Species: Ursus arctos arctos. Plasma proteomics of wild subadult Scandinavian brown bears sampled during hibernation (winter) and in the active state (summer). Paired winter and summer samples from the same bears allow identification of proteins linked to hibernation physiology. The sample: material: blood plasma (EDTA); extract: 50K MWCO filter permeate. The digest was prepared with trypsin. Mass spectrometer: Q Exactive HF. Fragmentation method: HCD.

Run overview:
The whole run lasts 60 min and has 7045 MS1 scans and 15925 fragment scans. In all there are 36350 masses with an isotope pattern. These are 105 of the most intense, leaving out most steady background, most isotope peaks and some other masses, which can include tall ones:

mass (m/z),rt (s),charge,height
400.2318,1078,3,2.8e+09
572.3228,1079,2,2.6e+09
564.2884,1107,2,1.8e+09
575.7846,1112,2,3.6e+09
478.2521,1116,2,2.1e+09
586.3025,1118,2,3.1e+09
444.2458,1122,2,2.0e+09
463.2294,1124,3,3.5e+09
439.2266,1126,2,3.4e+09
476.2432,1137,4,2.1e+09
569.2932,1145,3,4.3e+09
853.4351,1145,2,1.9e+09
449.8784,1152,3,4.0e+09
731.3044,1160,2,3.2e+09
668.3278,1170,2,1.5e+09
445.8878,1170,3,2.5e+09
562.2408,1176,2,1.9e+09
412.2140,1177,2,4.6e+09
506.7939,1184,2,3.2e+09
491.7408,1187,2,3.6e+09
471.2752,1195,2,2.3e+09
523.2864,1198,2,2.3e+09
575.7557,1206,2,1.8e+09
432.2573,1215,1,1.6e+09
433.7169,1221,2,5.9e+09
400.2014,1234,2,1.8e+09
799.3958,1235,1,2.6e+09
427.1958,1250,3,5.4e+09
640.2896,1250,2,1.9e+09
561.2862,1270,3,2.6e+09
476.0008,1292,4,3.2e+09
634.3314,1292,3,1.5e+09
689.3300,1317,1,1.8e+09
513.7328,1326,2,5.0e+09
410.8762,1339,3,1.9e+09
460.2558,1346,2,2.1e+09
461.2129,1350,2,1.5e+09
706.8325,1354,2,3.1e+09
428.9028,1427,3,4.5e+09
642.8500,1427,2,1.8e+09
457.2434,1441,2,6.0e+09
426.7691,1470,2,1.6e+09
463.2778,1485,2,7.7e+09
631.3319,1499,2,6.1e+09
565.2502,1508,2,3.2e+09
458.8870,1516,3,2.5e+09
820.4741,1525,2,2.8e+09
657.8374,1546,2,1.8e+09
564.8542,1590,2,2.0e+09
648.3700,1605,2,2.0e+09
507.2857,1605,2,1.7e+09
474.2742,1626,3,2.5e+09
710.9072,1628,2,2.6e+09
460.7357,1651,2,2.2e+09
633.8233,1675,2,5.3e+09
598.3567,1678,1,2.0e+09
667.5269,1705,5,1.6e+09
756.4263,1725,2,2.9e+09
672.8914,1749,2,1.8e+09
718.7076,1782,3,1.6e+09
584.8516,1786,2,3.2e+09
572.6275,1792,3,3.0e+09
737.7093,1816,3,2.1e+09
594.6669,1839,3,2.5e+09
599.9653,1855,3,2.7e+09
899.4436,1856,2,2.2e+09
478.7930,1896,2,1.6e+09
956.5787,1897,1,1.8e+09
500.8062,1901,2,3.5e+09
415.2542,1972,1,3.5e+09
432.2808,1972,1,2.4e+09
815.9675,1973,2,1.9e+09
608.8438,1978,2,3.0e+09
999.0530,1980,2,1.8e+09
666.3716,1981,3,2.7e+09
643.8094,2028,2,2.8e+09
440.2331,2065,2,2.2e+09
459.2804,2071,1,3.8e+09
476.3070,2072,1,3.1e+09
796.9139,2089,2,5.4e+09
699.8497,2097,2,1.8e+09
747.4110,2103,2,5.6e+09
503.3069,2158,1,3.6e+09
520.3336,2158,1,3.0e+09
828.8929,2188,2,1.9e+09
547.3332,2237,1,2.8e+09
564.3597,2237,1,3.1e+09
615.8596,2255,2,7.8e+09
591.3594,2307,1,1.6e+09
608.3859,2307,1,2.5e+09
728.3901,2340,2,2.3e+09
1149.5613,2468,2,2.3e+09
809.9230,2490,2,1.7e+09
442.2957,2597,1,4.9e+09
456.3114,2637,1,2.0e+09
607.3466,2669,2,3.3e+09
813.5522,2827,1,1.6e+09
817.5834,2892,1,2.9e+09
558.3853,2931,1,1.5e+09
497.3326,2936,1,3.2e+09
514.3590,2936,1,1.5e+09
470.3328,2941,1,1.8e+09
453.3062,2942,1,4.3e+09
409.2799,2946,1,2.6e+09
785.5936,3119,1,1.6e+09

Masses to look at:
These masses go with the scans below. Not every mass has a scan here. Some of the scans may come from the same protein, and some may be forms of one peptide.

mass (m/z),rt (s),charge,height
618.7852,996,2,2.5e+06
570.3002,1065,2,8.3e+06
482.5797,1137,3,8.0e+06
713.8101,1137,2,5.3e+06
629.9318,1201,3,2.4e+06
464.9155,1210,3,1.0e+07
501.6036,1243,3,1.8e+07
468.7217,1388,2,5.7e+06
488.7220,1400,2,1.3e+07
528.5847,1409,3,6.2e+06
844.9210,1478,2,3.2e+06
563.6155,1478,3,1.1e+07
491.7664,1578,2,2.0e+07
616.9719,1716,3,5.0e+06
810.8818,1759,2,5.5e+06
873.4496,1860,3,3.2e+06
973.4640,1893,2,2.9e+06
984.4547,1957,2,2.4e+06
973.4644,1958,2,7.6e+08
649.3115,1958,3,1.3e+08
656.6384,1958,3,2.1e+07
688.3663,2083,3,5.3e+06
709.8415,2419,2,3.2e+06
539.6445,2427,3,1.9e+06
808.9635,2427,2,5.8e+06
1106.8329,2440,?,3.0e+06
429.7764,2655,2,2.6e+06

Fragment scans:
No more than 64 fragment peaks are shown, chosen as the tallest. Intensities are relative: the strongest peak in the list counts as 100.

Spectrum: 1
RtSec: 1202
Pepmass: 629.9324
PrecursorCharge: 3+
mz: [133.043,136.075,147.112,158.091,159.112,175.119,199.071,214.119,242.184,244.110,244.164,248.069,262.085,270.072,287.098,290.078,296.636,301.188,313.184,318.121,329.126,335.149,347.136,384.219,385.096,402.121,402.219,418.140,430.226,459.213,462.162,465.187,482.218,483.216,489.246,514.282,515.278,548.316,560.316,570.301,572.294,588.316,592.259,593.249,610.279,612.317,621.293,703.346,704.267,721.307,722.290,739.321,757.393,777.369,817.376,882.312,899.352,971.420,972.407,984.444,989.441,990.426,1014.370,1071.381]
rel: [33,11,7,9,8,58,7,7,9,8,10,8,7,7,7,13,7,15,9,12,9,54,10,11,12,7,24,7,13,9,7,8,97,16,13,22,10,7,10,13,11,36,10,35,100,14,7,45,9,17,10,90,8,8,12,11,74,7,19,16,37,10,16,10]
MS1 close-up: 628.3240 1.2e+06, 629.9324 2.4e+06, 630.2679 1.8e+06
Ions assigned:
* 133.043 = imm. C(cam)
* 158.091 = y1-17
* 175.119 = y1
* 242.184 = b2
* 248.069 = int C(cam)S
* 262.085 = int C(cam)E-28
* 287.098 = int DNG
* 290.078 = int C(cam)E
* 318.121 = y2-17
* 329.126 = int C(cam)SV-18
* 335.149 = y2
* 347.136 = int C(cam)SV
* 402.219 = b3
* 418.140 = int C(cam)EQ
* 465.187 = y3-17
* 482.218 = y3
* 489.246 = b4
* 570.301 = b5-18
* 588.316 = b5
* 593.249 = y4-17
* 610.279 = y4
* 703.346 = b6
* 721.307 = y5-18
* 722.290 = y5-17
* 739.321 = y5
* 817.376 = b7
* 882.312 = y6-17
* 899.352 = y6
* 971.420 = b9-18
* 972.407 = b9-17
* 989.441 = b9
* 1014.370 = y7
* 1071.381 = y8
Candidate: KLC(cam)SVDNGDC(cam)EQFC(cam)R
Probability: 0.99

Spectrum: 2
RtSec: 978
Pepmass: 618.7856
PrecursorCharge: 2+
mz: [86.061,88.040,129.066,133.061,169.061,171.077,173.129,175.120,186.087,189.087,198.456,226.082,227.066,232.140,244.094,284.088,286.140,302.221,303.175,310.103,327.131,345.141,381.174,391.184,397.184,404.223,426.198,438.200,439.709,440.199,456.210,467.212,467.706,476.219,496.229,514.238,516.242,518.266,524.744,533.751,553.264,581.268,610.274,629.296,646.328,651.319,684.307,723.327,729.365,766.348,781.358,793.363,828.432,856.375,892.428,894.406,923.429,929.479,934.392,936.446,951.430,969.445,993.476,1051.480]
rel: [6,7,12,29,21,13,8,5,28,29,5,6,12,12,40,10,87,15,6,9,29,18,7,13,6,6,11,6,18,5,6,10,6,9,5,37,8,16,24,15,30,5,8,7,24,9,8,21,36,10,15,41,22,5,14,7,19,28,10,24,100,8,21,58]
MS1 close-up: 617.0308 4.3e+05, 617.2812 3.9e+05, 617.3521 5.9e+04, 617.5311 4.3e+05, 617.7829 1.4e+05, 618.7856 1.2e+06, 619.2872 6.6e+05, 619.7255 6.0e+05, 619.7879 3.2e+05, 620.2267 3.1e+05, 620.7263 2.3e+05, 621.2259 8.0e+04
Ions assigned:
* 88.040 = a1
* 175.120 = y1
* 226.082 = b2-18
* 227.066 = b2-17
* 232.140 = y2
* 244.094 = b2
* 303.175 = y3
* 327.131 = b3-18
* 345.141 = b3
* 397.184 = y7^2
* 404.223 = y4
* 426.198 = b4-18
* 438.200 = y8-17^2
* 476.219 = int QTVM(ox)
* 518.266 = y5
* 610.274 = parent-17^2
* 629.296 = y6-17
* 646.328 = y6
* 729.365 = y7-64
* 793.363 = y7
* 828.432 = y8-64
* 892.428 = y8
* 929.479 = y9-64
* 934.392 = b8
* 993.476 = y9
Candidate: DQTVM(ox)QNTAGR
Probability: 0.99

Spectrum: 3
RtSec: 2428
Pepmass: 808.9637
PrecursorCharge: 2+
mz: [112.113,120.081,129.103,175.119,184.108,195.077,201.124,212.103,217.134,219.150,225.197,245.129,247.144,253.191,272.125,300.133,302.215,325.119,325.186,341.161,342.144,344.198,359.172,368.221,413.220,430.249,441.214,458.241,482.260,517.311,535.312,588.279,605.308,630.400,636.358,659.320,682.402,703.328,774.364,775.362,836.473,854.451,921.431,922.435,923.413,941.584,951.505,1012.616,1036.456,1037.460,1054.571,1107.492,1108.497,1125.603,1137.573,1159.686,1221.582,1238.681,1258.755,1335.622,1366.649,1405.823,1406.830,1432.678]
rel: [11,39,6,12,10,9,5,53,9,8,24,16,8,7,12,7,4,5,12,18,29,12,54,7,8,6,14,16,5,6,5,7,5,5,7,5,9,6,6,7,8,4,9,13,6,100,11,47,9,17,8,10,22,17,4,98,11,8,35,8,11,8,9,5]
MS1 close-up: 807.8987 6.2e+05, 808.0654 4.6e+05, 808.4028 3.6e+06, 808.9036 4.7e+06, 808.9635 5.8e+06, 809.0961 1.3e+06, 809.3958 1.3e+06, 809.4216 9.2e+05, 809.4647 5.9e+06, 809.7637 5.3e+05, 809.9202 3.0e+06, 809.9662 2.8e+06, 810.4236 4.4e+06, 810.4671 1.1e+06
Ions assigned:
* 120.081 = imm. F
* 175.119 = y1
* 184.108 = a2
* 195.077 = b2-17
* 201.124 = int TV
* 212.103 = b2
* 217.134 = int PF-28
* 219.150 = int FV-28
* 245.129 = int PF
* 247.144 = int FV
* 341.161 = b3-18
* 342.144 = b3-17
* 344.198 = int PFV
* 359.172 = b3
* 441.214 = b4-17
* 458.241 = b4
* 517.311 = y5
* 588.279 = b5-17
* 605.308 = b5
* 630.400 = y6
* 659.320 = b6-17
* 941.584 = y9
* 1012.616 = y10
* 1159.686 = y11
* 1258.755 = y12
* 1405.823 = y13
* 1406.830 = y13 13C
Candidate: NPFVFAPTLLTVAAR
Probability: 0.99
Probably mixed in: IAPNLADFAFSMYR (2+, m/z 808.40): y5 703.328, y6 774.364, y7 921.431, y8 1036.456, y9 1107.492

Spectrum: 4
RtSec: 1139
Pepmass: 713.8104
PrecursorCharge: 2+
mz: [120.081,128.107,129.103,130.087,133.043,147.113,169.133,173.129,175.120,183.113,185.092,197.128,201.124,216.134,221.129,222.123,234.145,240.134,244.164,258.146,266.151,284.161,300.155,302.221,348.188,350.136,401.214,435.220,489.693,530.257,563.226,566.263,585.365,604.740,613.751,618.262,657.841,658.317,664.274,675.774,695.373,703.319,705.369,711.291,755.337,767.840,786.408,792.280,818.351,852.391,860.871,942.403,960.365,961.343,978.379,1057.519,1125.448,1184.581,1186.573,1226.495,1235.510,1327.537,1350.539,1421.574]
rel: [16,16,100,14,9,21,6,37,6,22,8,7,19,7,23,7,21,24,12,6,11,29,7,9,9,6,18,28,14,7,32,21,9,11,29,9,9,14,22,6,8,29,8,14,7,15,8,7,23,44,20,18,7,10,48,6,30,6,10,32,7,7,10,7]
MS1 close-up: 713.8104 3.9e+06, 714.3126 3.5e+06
Ions assigned:
* 120.081 = imm. F
* 129.103 = y1-18
* 130.087 = y1-17
* 133.043 = imm. C(cam)
* 147.113 = y1
* 173.129 = a2
* 183.113 = b2-18
* 201.124 = b2
* 216.134 = y2-18
* 234.145 = y2
* 284.161 = b3-18
* 348.188 = y3
* 435.220 = y4
* 489.693 = y8^2
* 563.226 = y9^2
* 566.263 = y5
* 604.740 = y10-18^2
* 613.751 = y10^2
* 664.274 = y11^2
* 703.319 = y6
* 818.351 = y7
* 960.365 = y8-18
* 961.343 = y8-17
* 978.379 = y8
* 1125.448 = y9
* 1226.495 = y10
* 1327.537 = y11
Candidate: VTTFC(cam)DHMSNSK
Probability: 0.99

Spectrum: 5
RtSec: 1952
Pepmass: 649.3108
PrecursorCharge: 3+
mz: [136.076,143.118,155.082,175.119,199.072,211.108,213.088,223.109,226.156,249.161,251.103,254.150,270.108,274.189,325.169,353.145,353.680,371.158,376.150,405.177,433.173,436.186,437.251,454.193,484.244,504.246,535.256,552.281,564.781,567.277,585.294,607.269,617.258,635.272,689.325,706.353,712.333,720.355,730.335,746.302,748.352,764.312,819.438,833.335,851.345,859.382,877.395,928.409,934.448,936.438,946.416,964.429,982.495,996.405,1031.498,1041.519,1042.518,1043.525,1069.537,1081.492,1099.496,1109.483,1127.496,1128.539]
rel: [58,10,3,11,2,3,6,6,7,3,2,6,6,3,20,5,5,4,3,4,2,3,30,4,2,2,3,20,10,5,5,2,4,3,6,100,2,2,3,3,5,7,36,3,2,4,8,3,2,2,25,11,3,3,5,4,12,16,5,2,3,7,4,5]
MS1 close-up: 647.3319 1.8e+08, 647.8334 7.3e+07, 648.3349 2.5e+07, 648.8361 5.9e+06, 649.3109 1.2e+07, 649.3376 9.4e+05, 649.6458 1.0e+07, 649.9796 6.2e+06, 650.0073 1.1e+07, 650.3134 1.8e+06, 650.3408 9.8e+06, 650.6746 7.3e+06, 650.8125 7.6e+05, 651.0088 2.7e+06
Ions assigned:
* 136.076 = imm. Y
* 155.082 = int GP
* 175.119 = y1
* 213.088 = int PD
* 223.109 = int SY-28
* 251.103 = int SY
* 270.108 = int PDG
* 274.189 = y2
* 325.169 = y5^2
* 353.680 = y6^2
* 371.158 = int PDGT
* 376.150 = int PDY
* 433.173 = int GPDY
* 437.251 = y3
* 484.244 = b5
* 535.256 = y4-17
* 552.281 = y4
* 567.277 = b6-18
* 585.294 = b6
* 635.272 = int PDGTTY
* 689.325 = y6-17
* 706.353 = y6
* 720.355 = a7
* 730.335 = b7-18
* 748.352 = b7
* 819.438 = y7
* 859.382 = b8-18
* 877.395 = b8
* 936.438 = a9
* 946.416 = b9-18
* 964.429 = b9
* 982.495 = y8
* 1069.537 = y9
* 1099.496 = a10
* 1109.483 = b10-18
* 1127.496 = b10
Candidate: LPDGTTYESYLGPDYVR
Probability: 0.99

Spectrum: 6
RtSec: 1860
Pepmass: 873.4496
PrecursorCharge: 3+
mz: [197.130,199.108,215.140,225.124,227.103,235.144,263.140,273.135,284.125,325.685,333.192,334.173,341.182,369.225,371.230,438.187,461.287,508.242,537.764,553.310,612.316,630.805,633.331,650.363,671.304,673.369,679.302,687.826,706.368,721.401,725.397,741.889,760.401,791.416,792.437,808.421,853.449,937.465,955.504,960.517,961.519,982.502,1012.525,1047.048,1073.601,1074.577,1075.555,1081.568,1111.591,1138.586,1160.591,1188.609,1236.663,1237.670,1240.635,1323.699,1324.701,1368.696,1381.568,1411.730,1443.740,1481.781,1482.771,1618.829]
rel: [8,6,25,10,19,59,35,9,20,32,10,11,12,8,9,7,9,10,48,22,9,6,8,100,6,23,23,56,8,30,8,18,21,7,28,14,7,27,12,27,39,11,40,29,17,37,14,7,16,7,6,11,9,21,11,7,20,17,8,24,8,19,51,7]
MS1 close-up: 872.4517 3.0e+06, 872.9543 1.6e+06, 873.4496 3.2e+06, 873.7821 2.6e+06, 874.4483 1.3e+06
Ions assigned:
* 215.140 = a2
* 225.124 = b2-18
* 284.125 = int GPE
* 325.685 = y6^2
* 369.225 = y3
* 508.242 = b5-18
* 553.310 = y5
* 612.316 = int PLTYH
* 633.331 = y6-17
* 650.363 = y6
* 721.401 = y7
* 725.397 = int PLTYHI
* 792.437 = y8
* 955.504 = y9
* 1012.525 = y10
* 1047.048 = y19^2
* 1111.591 = y11
* 1188.609 = y22^2
* 1240.635 = y12
* 1368.696 = y13
* 1481.781 = y14
* 1618.829 = y15
Candidate: ELGPEPLTYHIQEVGYAAPPSPPR
Probability: 0.99
Probably mixed in: YVASSYLSLSPDKWK (2+, m/z 872.45): b2 263.140, y2 333.192, y3 461.287, b6 671.304, y5 673.369, y6 760.401, y8 960.517, y9 1073.601, y10 1236.663, y11 1323.699

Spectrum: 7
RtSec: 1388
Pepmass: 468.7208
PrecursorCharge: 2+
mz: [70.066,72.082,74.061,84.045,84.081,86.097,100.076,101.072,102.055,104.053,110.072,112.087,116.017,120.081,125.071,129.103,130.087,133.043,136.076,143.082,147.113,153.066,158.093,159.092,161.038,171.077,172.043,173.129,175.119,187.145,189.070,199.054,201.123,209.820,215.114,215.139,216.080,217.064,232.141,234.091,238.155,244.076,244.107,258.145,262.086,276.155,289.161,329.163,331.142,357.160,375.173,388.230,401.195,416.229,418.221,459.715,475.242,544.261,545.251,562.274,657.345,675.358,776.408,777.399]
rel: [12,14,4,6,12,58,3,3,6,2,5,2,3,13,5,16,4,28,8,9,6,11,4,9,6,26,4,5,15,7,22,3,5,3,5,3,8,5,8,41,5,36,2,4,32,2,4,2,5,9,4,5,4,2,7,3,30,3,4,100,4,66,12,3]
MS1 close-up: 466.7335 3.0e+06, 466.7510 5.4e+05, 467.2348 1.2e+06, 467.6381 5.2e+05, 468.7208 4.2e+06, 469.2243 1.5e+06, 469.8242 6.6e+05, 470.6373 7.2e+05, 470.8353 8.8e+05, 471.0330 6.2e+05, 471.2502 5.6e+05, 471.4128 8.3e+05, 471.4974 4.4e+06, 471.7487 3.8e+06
Ions assigned:
* 74.061 = imm. T
* 86.097 = imm. L/I
* 112.087 = imm. R-17
* 133.043 = a1
* 158.093 = y1-17
* 159.092 = imm. W
* 173.129 = int IS-28
* 175.119 = y1
* 187.145 = int TI-28
* 201.123 = int IS
* 215.114 = y2-17
* 215.139 = int TI
* 232.141 = y2
* 234.091 = a2
* 244.076 = b2-18
* 244.107 = int GW
* 258.145 = int ISG
* 262.086 = b2
* 331.142 = int SGW
* 357.160 = b3-18
* 375.173 = b3
* 401.195 = y3-17
* 418.221 = y3
* 459.715 = parent-18^2
* 475.242 = y4
* 544.261 = y5-18
* 545.251 = y5-17
* 562.274 = y5
* 657.345 = y6-18
* 675.358 = y6
* 776.408 = y7
Candidate: C(cam)TISGWGR
Probability: 0.99

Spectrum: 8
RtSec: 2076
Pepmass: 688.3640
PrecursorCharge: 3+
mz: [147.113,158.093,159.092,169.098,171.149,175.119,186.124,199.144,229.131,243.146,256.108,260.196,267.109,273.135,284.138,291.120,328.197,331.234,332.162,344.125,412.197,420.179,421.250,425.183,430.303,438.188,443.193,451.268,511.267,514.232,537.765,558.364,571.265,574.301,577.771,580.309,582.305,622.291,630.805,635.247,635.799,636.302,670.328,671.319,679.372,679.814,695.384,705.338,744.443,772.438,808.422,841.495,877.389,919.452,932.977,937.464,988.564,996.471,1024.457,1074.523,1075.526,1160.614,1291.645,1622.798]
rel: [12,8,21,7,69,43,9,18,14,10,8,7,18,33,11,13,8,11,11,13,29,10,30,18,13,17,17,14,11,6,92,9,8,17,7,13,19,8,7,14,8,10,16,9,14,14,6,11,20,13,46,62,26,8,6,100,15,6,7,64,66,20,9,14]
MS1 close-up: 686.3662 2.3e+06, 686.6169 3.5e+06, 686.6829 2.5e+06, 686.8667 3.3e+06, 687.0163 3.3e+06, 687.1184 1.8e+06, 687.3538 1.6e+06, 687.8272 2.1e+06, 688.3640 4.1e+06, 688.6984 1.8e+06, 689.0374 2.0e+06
Ions assigned:
* 147.113 = y1
* 159.092 = imm. W
* 171.149 = a2
* 199.144 = b2
* 243.146 = int GGK
* 260.196 = y2
* 331.234 = y3
* 332.162 = int PAY
* 412.197 = int PWQ
* 421.250 = y7^2
* 430.303 = y4
* 511.267 = int PWQV
* 558.364 = y5
* 582.305 = int PWQVA
* 635.247 = int PAYMGD
* 695.384 = int PWQVAI
* 744.443 = y6
* 772.438 = b8
* 841.495 = y7
* 932.977 = y17^2
* 988.564 = y8
* 1075.526 = b11
* 1160.614 = y10
* 1291.645 = y11
* 1622.798 = y14
Candidate: VVGGKPAYMGDFPWQVAIK
Probability: 0.99
Probably mixed in: NWHEEVELYR (2+, m/z 687.83): y1 175.119, b3 438.188, y3 451.268, y4 580.309, y6 808.422, y7 937.464, y8 1074.523

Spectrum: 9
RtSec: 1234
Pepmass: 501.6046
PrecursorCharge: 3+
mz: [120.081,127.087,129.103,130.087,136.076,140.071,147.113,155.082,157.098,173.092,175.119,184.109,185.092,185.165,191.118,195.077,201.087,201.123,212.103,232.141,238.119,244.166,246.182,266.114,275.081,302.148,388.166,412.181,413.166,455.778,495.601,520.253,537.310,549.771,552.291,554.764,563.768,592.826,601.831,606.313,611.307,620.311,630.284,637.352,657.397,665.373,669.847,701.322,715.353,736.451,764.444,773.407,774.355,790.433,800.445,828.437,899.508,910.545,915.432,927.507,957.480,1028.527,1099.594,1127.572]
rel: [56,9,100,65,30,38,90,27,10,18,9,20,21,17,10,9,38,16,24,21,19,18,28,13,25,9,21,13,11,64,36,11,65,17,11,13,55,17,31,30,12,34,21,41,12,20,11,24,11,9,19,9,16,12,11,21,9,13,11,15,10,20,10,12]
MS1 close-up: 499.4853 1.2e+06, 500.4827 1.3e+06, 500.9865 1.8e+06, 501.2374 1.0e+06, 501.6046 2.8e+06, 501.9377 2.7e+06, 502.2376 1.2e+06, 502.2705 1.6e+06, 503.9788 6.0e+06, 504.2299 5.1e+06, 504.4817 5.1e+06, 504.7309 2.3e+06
Ions assigned:
* 129.103 = y1-18
* 130.087 = y1-17
* 136.076 = imm. Y
* 147.113 = y1
* 155.082 = int TA-18
* 173.092 = int TA
* 201.087 = int AE
* 201.123 = int SL
* 212.103 = b2-18
* 246.182 = y2
* 412.181 = b4-18
* 413.166 = b4-17
* 455.778 = y8^2
* 495.601 = parent-18^3
* 520.253 = b9-18^2
* 537.310 = y9^2
* 552.291 = int PRPNS
* 563.768 = b10-18^2
* 592.826 = y10-18^2
* 601.831 = y10^2
* 620.311 = b11-18^2
* 637.352 = y11^2
* 657.397 = y6
* 665.373 = int PRPNSL
* 669.847 = b12-18^2
* 910.545 = y8
Candidate: QTAEYPRPNSLVK
Probability: 0.99

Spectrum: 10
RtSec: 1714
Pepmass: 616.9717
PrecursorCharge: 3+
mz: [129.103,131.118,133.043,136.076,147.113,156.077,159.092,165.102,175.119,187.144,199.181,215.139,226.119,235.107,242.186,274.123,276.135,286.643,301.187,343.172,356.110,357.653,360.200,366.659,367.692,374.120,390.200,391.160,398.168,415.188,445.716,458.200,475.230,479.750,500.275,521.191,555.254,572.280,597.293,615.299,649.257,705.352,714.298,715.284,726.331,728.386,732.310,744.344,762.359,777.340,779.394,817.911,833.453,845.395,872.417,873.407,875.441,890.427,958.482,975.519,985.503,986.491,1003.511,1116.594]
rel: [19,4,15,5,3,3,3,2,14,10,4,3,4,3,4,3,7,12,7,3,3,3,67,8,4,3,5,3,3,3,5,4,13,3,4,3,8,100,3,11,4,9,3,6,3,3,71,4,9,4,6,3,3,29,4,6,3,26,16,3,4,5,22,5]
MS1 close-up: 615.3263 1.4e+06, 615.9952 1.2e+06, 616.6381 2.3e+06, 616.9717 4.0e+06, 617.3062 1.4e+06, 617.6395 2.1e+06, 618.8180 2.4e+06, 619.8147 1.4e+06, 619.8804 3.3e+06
Ions assigned:
* 133.043 = imm. C(cam)
* 175.119 = y1
* 242.186 = b2
* 274.123 = int LC(cam)
* 286.643 = y5^2
* 343.172 = y3-17
* 356.110 = int EED-18
* 357.653 = y6-18^2
* 360.200 = y3
* 366.659 = y6^2
* 374.120 = int EED
* 390.200 = int FEL
* 398.168 = int PDGQ
* 458.200 = y4-17
* 475.230 = y4
* 500.275 = b4
* 521.191 = int EEDF
* 555.254 = y5-17
* 572.280 = y5
* 597.293 = b5-18
* 615.299 = b5
* 714.298 = y6-18
* 715.284 = y6-17
* 732.310 = y6
* 845.395 = y7
* 873.407 = b7-18
* 958.482 = y8
* 986.491 = b8-18
Candidate: LKEEDFELLC(cam)PDGQR
Probability: 0.90

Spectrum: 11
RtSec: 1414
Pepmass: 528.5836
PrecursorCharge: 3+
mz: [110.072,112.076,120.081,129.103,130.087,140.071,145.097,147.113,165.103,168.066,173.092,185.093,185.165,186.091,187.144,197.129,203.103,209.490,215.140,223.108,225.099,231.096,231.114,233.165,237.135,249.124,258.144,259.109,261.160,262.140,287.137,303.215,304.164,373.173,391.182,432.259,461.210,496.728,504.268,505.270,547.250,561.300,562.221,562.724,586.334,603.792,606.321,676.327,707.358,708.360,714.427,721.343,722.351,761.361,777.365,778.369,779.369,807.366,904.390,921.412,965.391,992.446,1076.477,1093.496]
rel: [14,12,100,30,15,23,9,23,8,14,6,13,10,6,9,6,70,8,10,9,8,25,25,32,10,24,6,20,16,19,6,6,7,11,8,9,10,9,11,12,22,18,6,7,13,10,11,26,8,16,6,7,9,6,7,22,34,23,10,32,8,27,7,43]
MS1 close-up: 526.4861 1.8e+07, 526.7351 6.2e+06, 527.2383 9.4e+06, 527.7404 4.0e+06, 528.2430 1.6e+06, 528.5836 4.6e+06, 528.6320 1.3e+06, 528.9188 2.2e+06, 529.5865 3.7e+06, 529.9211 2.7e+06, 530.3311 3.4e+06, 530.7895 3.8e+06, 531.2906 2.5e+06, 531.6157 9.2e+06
Ions assigned:
* 120.081 = imm. F
* 129.103 = y1-18
* 130.087 = y1-17
* 145.097 = int TA-28
* 147.113 = y1
* 173.092 = int TA
* 187.144 = int LT-28
* 197.129 = int LT-18
* 203.103 = a2
* 215.140 = int LT
* 231.096 = b2
* 233.165 = int FL-28
* 261.160 = int FL
* 287.137 = int TAN
* 303.215 = y2
* 432.259 = y3
* 461.210 = y7^2
* 496.728 = y8^2
* 547.250 = y9^2
* 561.300 = y4
* 603.792 = y10^2
* 676.327 = y5
* 807.366 = y6
* 904.390 = y7-17
* 921.412 = y7
* 992.446 = y8
* 1076.477 = y9-17
* 1093.496 = y9
Candidate: TEFLTANMDEERK
Probability: 0.99

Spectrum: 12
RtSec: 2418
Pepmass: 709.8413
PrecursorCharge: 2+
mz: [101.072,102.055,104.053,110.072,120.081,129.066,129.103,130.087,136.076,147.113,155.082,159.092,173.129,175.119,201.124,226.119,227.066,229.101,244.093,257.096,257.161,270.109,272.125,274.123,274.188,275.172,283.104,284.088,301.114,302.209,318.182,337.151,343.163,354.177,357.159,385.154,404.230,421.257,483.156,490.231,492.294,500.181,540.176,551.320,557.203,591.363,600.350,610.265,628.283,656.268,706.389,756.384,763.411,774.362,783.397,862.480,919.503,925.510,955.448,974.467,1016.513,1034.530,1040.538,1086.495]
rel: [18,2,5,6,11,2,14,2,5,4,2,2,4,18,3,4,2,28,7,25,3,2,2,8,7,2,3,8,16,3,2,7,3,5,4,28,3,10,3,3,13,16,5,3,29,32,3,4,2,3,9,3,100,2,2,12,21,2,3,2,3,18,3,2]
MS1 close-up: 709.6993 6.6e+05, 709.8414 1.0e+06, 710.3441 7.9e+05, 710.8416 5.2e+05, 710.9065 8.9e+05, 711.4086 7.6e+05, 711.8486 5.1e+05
Ions assigned:
* 101.072 = imm. Q
* 120.081 = imm. F
* 175.119 = y1
* 229.101 = a2
* 244.093 = int QD
* 257.096 = b2
* 257.161 = y2-17
* 272.125 = int DGV
* 274.188 = y2
* 301.114 = int QDG
* 318.182 = int VAF
* 343.163 = int GDVA
* 357.159 = a3
* 385.154 = b3
* 404.230 = y3-17
* 421.257 = y3
* 483.156 = b4-17
* 492.294 = y4
* 500.181 = b4
* 540.176 = b5-17
* 557.203 = b5
* 591.363 = y5
* 656.268 = b6
* 706.389 = y6
* 763.411 = y7
* 862.480 = y8
* 919.503 = y9
* 1016.513 = y10-18
* 1034.530 = y10
Candidate: C(pyrocam)LQDGVGDVAFVR
Probability: 0.75

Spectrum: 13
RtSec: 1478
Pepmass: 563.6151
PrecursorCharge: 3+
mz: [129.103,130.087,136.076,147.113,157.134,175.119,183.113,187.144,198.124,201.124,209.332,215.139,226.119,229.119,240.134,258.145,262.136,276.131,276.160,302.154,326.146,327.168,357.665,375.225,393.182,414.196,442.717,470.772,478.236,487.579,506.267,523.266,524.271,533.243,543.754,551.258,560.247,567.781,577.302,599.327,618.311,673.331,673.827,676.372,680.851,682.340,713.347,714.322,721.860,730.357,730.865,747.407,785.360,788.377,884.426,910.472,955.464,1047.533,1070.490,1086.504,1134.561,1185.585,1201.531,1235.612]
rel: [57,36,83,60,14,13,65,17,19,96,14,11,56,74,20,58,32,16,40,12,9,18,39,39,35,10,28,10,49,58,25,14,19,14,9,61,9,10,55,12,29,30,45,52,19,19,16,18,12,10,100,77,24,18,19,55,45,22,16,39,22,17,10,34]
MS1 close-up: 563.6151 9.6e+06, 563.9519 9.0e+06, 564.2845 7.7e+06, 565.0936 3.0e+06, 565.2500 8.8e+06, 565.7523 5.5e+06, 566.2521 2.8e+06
Ions assigned:
* 129.103 = y1-18
* 130.087 = y1-17
* 136.076 = imm. Y
* 147.113 = y1
* 198.124 = int PQ-28
* 201.124 = a2
* 226.119 = int PQ
* 229.119 = b2
* 258.145 = y2-18
* 276.160 = y2
* 302.154 = int VAM
* 326.146 = int TSH
* 327.168 = int PQT
* 375.225 = y3
* 414.196 = int PQTS
* 487.579 = y13^3
* 506.267 = y4
* 524.271 = y9^2
* 551.258 = int PQTSH
* 567.781 = y10^2
* 577.302 = y5
* 618.311 = y11^2
* 673.331 = y12-18^2
* 673.827 = y12-17^2
* 676.372 = y6
* 682.340 = y12^2
* 714.322 = int PQTSHY
* 721.860 = y13-18^2
* 730.865 = y13^2
* 747.407 = y7
* 788.377 = y14^2
* 910.472 = y8
* 1047.533 = y9
* 1134.561 = y10
* 1235.612 = y11
Candidate: IDPQTSHYAVAMVEK
Probability: 0.99

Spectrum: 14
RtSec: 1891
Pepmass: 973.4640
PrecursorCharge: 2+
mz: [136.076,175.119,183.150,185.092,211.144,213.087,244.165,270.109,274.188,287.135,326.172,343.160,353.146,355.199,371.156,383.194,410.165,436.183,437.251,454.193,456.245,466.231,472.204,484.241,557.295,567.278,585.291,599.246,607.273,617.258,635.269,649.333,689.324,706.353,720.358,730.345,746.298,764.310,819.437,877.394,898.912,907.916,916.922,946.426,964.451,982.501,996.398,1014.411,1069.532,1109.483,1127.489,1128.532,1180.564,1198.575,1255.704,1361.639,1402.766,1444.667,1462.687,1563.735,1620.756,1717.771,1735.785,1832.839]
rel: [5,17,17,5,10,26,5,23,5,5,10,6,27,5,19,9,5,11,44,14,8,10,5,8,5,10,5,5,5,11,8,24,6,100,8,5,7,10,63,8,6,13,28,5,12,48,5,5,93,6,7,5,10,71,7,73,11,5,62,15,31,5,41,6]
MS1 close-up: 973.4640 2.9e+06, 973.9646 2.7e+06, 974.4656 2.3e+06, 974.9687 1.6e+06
Same neutral mass as scan 5, in a different charge state. Shared peaks include that scan's b10, y1, y2, y3, y6, y7, y8 and y9.
Ions assigned:
* 136.076 = imm. Y
* 175.119 = y1
* 183.150 = a2
* 185.092 = int PD-28
* 211.144 = b2
* 213.087 = int PD
* 270.109 = int PDG
* 274.188 = y2
* 326.172 = b3
* 355.199 = a4
* 371.156 = int PDGT
* 383.194 = b4
* 437.251 = y3
* 456.245 = a5
* 466.231 = b5-18
* 472.204 = int PDGTT
* 484.241 = b5
* 557.295 = a6
* 567.278 = b6-18
* 585.291 = b6
* 635.269 = int PDGTTY
* 649.333 = y5
* 689.324 = y6-17
* 706.353 = y6
* 730.345 = b7-18
* 819.437 = y7
* 877.394 = b8
* 907.916 = y16-18^2
* 916.922 = y16^2
* 964.451 = parent-18^2
* 982.501 = y8
* 1069.532 = y9
* 1109.483 = b10-18
* 1127.489 = b10
* 1180.564 = y10-18
* 1198.575 = y10
* 1361.639 = y11
* 1444.667 = y12-18
* 1462.687 = y12
* 1563.735 = y13
* 1620.756 = y14
* 1717.771 = y15-18
* 1735.785 = y15
* 1832.839 = y16
Candidate: LPDGTTYESYLGPDYVR
Probability: 0.99

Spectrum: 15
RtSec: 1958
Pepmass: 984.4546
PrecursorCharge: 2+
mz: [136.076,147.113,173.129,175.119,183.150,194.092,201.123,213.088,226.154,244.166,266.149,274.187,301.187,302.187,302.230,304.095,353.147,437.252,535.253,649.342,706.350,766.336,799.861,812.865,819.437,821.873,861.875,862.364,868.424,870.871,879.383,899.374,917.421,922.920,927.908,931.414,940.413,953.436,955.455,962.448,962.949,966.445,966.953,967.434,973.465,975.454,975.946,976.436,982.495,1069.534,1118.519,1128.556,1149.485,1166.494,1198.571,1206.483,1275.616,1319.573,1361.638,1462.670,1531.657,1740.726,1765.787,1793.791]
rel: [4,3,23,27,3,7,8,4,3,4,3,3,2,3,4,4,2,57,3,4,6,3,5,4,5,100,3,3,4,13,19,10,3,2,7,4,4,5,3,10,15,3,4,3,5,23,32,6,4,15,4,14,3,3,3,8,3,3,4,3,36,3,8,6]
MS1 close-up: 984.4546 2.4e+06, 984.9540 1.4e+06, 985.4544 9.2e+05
Compared with scan 14, this peptide measures about 21.98 Da heavier. Recurring here: that scan's y3, y6, y7, y8, y9, y10, y11 and y12. Moved by the same mass, divided by the ion's charge: scan 14's b8 to 899.374, b10 to 1149.485, y16^2 to 927.908.
Ions assigned:
* 136.076 = imm. Y
* 175.119 = y1
* 183.150 = a2
* 213.088 = int PD
* 274.187 = y2
* 437.252 = y3
* 535.253 = y4-17
* 706.350 = y6
* 819.437 = y7
* 870.871 = y15-17^2
* 879.383 = y15^2
* 899.374 = b8
* 927.908 = y16^2
* 975.454 = parent-18^2
* 975.946 = parent-17^2
* 982.495 = y8
* 1069.534 = y9
* 1149.485 = b10
* 1198.571 = y10
* 1319.573 = b12
* 1361.638 = y11
* 1462.670 = y12
* 1531.657 = b14
* 1740.726 = y15-17
* 1765.787 = a16
* 1793.791 = b16
Candidate: LPDGTTYESYLGPDYVR plus a sodium ion in place of a proton (+21.982 Da), site not determined
Probability: 0.90

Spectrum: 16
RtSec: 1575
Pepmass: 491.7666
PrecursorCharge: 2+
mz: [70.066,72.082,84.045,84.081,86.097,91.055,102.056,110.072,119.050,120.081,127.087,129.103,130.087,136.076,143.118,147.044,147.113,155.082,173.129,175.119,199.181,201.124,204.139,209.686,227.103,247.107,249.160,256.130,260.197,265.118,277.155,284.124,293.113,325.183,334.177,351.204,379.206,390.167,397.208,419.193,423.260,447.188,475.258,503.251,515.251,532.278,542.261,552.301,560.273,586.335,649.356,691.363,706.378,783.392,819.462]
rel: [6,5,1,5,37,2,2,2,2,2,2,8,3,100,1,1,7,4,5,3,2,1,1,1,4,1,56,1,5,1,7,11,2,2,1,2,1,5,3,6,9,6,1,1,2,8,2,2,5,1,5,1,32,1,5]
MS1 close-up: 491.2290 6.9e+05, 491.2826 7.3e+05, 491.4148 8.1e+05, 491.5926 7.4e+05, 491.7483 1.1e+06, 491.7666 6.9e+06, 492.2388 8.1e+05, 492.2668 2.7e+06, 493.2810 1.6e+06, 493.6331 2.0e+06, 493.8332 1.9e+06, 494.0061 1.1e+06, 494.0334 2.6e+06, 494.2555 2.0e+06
Ions assigned:
* 70.066 = imm. P
* 84.045 = imm. E-18
* 84.081 = imm. K-17
* 86.097 = imm. L/I
* 102.056 = imm. E
* 127.087 = int GP-28
* 129.103 = y1-18
* 130.087 = y1-17
* 136.076 = imm. Y
* 147.113 = y1
* 155.082 = int GP
* 227.103 = int PE
* 249.160 = a2
* 260.197 = y2
* 265.118 = int EY-28
* 277.155 = b2
* 284.124 = int GPE
* 293.113 = int EY
* 325.183 = y5^2
* 334.177 = b3
* 390.167 = int PEY
* 397.208 = int LGPE
* 423.260 = y3
* 447.188 = int GPEY
* 503.251 = int PEYL
* 532.278 = a5
* 542.261 = b5-18
* 552.301 = y4
* 560.273 = b5
* 649.356 = y5
* 706.378 = y6
* 819.462 = y7
Candidate: YLGPEYLK
Probability: 0.99

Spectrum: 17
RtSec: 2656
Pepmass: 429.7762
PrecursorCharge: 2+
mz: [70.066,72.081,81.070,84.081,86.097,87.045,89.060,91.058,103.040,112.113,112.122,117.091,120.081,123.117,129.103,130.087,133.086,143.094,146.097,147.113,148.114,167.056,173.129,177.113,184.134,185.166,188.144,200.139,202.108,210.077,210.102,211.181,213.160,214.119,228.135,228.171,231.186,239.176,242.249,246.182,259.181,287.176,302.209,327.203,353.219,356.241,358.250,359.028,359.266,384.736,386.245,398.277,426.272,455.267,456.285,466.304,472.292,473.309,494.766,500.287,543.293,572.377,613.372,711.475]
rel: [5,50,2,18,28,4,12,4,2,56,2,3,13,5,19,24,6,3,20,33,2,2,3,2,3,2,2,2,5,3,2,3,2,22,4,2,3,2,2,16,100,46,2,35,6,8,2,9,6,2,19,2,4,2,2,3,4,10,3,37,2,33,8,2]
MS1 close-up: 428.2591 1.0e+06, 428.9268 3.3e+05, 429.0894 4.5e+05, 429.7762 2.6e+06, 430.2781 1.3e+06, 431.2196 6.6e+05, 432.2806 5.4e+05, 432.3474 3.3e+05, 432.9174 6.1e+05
Ions assigned: nothing assigned
Candidate: no reliable match

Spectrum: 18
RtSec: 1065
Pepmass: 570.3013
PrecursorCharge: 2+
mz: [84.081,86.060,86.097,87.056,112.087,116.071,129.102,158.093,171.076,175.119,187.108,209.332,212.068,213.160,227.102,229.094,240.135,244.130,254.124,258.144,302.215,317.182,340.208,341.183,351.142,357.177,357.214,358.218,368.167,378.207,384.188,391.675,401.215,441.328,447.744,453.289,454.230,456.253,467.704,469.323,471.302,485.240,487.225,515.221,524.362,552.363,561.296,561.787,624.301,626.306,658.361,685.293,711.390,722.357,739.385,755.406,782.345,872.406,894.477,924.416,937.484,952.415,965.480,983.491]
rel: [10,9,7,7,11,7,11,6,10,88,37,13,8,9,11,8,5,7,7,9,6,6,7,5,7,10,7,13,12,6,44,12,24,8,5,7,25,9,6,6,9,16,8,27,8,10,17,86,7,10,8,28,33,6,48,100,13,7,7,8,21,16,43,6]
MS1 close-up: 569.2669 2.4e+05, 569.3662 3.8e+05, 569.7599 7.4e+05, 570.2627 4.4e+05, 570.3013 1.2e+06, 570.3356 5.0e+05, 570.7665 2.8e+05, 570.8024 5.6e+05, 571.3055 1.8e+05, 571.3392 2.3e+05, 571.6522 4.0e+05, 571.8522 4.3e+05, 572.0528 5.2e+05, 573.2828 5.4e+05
Ions assigned:
* 86.097 = imm. L/I
* 87.056 = a1
* 112.087 = imm. R-17
* 158.093 = y1-17
* 175.119 = y1
* 212.068 = b2-17
* 227.102 = int PE
* 229.094 = b2
* 240.135 = int SGI-18
* 258.144 = int SGI
* 368.167 = b3-17
* 378.207 = y7^2
* 384.188 = y3-17
* 401.215 = y3
* 447.744 = y8-17^2
* 456.253 = y8^2
* 561.296 = parent-18^2
* 561.787 = parent-17^2
* 626.306 = b6
* 711.390 = a7
* 722.357 = b7-17
* 739.385 = b7
* 755.406 = y7
* 894.477 = y8-17
* 937.484 = a9
* 965.480 = b9
Candidate: NNRPSGIPER
Probability: 0.99

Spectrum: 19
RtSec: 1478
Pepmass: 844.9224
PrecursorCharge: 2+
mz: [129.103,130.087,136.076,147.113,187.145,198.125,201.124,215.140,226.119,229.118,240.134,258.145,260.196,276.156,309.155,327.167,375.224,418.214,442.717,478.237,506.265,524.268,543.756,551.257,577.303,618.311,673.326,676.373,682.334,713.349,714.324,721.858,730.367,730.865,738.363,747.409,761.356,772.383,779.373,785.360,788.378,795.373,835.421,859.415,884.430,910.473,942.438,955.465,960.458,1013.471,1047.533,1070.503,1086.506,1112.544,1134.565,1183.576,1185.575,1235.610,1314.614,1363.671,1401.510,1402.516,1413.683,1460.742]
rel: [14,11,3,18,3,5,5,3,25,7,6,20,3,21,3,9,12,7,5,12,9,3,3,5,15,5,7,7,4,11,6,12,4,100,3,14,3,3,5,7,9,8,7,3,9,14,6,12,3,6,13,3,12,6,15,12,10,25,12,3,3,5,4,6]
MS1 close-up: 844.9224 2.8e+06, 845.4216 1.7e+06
The same neutral mass as scan 13, at another charge and at about the same time. Recurring here: scan 13's y9, y9^2, y10, y11, y11^2, y12^2, y13^2 and y14^2.
Ions assigned:
* 129.103 = y1-18
* 130.087 = y1-17
* 136.076 = imm. Y
* 147.113 = y1
* 198.125 = int PQ-28
* 201.124 = a2
* 226.119 = int PQ
* 229.118 = b2
* 258.145 = y2-18
* 276.156 = y2
* 309.155 = int PQT-18
* 327.167 = int PQT
* 375.224 = y3
* 506.265 = y4
* 524.268 = y9^2
* 551.257 = int PQTSH
* 577.303 = y5
* 618.311 = y11^2
* 676.373 = y6
* 682.334 = y12^2
* 714.324 = int PQTSHY
* 721.858 = y13-18^2
* 730.865 = y13^2
* 747.409 = y7
* 761.356 = b7-18
* 779.373 = b7
* 788.378 = y14^2
* 910.473 = y8
* 942.438 = b8
* 1013.471 = b9
* 1047.533 = y9
* 1112.544 = b10
* 1134.565 = y10
* 1183.576 = b11
* 1235.610 = y11
* 1314.614 = b12
* 1363.671 = y12
* 1413.683 = b13
Candidate: IDPQTSHYAVAMVEK
Probability: 0.99

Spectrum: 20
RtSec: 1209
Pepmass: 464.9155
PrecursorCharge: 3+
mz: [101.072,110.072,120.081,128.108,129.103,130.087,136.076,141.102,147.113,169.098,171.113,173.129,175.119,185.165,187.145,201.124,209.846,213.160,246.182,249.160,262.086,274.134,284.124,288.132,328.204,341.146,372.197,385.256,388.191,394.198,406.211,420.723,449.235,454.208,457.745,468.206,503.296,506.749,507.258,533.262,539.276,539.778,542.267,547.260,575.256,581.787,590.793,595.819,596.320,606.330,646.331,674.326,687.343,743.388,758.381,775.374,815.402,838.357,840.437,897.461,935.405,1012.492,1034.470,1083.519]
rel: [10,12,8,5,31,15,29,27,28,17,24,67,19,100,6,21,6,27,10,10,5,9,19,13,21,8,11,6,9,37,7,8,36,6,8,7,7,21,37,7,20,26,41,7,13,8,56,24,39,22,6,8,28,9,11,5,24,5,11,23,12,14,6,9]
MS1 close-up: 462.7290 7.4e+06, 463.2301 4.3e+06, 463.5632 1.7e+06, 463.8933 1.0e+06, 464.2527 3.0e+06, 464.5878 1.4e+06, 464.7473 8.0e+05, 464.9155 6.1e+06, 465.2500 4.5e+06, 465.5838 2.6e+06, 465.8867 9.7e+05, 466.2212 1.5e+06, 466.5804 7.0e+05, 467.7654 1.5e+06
Ions assigned:
* 110.072 = imm. H
* 129.103 = y1-18
* 130.087 = y1-17
* 141.102 = int PA-28
* 147.113 = y1
* 169.098 = int PA
* 173.129 = int VT-28
* 185.165 = a2
* 201.124 = int VT
* 213.160 = b2
* 246.182 = y2
* 262.086 = int TC(cam)
* 284.124 = int PAD
* 341.146 = int PADG
* 372.197 = y6^2
* 394.198 = y11^3
* 406.211 = y3
* 420.723 = y7^2
* 449.235 = y8^2
* 506.749 = y9^2
* 507.258 = y4
* 533.262 = y10-18^2
* 542.267 = y10^2
* 575.256 = int PADGPH
* 581.787 = y11-18^2
* 590.793 = y11^2
* 606.330 = y5
* 743.388 = y6
* 840.437 = y7
* 897.461 = y8
* 1012.492 = y9
* 1083.519 = y10
Candidate: VLPADGPHVTC(cam)VK
Probability: 0.99

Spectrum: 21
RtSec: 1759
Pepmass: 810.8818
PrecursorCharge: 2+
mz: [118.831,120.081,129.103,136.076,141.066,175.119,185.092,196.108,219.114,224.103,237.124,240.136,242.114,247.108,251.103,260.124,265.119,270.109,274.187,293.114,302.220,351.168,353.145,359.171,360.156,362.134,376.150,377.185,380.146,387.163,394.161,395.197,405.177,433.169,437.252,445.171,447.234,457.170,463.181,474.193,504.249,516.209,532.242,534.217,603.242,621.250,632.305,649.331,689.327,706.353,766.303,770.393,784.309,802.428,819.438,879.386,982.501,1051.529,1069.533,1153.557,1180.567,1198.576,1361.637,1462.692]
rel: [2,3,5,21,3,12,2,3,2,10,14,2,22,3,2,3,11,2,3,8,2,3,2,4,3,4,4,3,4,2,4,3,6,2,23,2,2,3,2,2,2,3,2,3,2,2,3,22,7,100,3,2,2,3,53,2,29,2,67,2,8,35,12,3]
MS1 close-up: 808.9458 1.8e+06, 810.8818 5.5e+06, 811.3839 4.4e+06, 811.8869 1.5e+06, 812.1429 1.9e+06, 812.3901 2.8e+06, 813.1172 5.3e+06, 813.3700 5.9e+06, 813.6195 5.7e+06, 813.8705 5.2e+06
Relative to scan 5, the neutral mass is about 325.16 Da lighter. Recurring here: scan 5's y1, y2, y3, y6, y7, y8 and y9.
Ions assigned:
* 136.076 = imm. Y
* 141.066 = b2-18
* 175.119 = y1
* 237.124 = int TY-28
* 242.114 = b3-18
* 247.108 = int TY-18
* 251.103 = int SY
* 260.124 = b3
* 265.119 = int TY
* 270.109 = int GPD
* 274.187 = y2
* 293.114 = int YE
* 362.134 = int YES-18
* 376.150 = int PDY
* 380.146 = int YES
* 394.161 = int TYE
* 405.177 = b4-18
* 437.252 = y3
* 534.217 = b5-18
* 621.250 = b6-18
* 632.305 = y5-17
* 649.331 = y5
* 689.327 = y6-17
* 706.353 = y6
* 784.309 = b7-18
* 819.438 = y7
* 982.501 = y8
* 1051.529 = y9-18
* 1069.533 = y9
* 1180.567 = y10-18
* 1198.576 = y10
* 1361.637 = y11
* 1462.692 = y12
Candidate: GTTYESYLGPDYVR
Probability: 0.99

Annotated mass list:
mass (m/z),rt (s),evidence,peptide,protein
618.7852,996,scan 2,DQTVM(ox)QNTAGR,Serotransferrin (A0A452RUE7)
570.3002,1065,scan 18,NNRPSGIPER,Ig-like domain-containing protein (A0A452U3T6)
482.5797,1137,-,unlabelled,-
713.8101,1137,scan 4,VTTFC(cam)DHMSNSK,Uncharacterized protein LOC103666572 (A0A384CEH5)
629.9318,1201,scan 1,KLC(cam)SVDNGDC(cam)EQFC(cam)R,F10
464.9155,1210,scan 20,VLPADGPHVTC(cam)VK,Inhibitor of carbonic anhydrase isoform X1 (A0A384DI55)
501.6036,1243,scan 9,QTAEYPRPNSLVK,Uncharacterized protein LOC103666572 (A0A384CEH5)
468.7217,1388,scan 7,C(cam)TISGWGR,CFI
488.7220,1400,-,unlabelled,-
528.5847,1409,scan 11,TEFLTANMDEERK,CFI
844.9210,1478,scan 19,IDPQTSHYAVAMVEK,Inhibitor of carbonic anhydrase isoform X1 (A0A384DI55)
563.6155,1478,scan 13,IDPQTSHYAVAMVEK,Inhibitor of carbonic anhydrase isoform X1 (A0A384DI55)
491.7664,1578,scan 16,YLGPEYLK,Inhibitor of carbonic anhydrase isoform X1 (A0A384DI55)
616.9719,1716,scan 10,LKEEDFELLC(cam)PDGQR,Serotransferrin (A0A452RUE7)
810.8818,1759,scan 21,GTTYESYLGPDYVR,Serotransferrin (A0A452RUE7)
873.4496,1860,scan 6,ELGPEPLTYHIQEVGYAAPPSPPR,ECM1
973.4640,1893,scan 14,LPDGTTYESYLGPDYVR,Serotransferrin (A0A452RUE7)
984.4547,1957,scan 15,"LPDGTTYESYLGPDYVR plus a sodium ion in place of a proton (+21.982 Da), site not determined",Serotransferrin (A0A452RUE7)
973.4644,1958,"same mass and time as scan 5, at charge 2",LPDGTTYESYLGPDYVR,Serotransferrin (A0A452RUE7)
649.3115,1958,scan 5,LPDGTTYESYLGPDYVR,Serotransferrin (A0A452RUE7)
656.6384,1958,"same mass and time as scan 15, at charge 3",LPDGTTYESYLGPDYVR with a sodium ion in place of a proton (+21.982 Da); the site is not settled,Serotransferrin (A0A452RUE7)
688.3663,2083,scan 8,VVGGKPAYMGDFPWQVAIK,CFI
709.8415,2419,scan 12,C(pyrocam)LQDGVGDVAFVR (uncertain),"Inhibitor of carbonic anhydrase isoform X1 (A0A384DI55), if the peptide is right"
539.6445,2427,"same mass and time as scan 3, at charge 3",NPFVFAPTLLTVAAR,AFM
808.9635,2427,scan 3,NPFVFAPTLLTVAAR,AFM
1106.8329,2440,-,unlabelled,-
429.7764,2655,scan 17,unlabelled,-

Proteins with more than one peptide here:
- Scans 2, 5, 10, 14, 15 and 21: 4 peptides of Serotransferrin (TF, A0A452RUE7, Ursus americanus). These scans cover residues 565-575, 584-598 and 671-687 of its 709 residues.
- Scans 4 and 9: 2 peptides of Uncharacterized protein LOC103666572 (LOC103666572, A0A384CEH5, Ursus maritimus). These scans cover residues 422-434 and 484-495 of its 792 residues.
- Scans 7, 8 and 11: 3 peptides of Complement factor I (CFI, A0A384BZQ7, Ursus maritimus). These scans cover residues 357-369, 393-411 and 519-526 of its 635 residues.
- Scans 13, 16, 19 and 20: 3 peptides of Inhibitor of carbonic anhydrase isoform X1 (LOC103678998, A0A384DI55, Ursus maritimus). These scans cover residues 48-60, 108-122 and 670-677 of its 699 residues. Scan 12 may belong here too.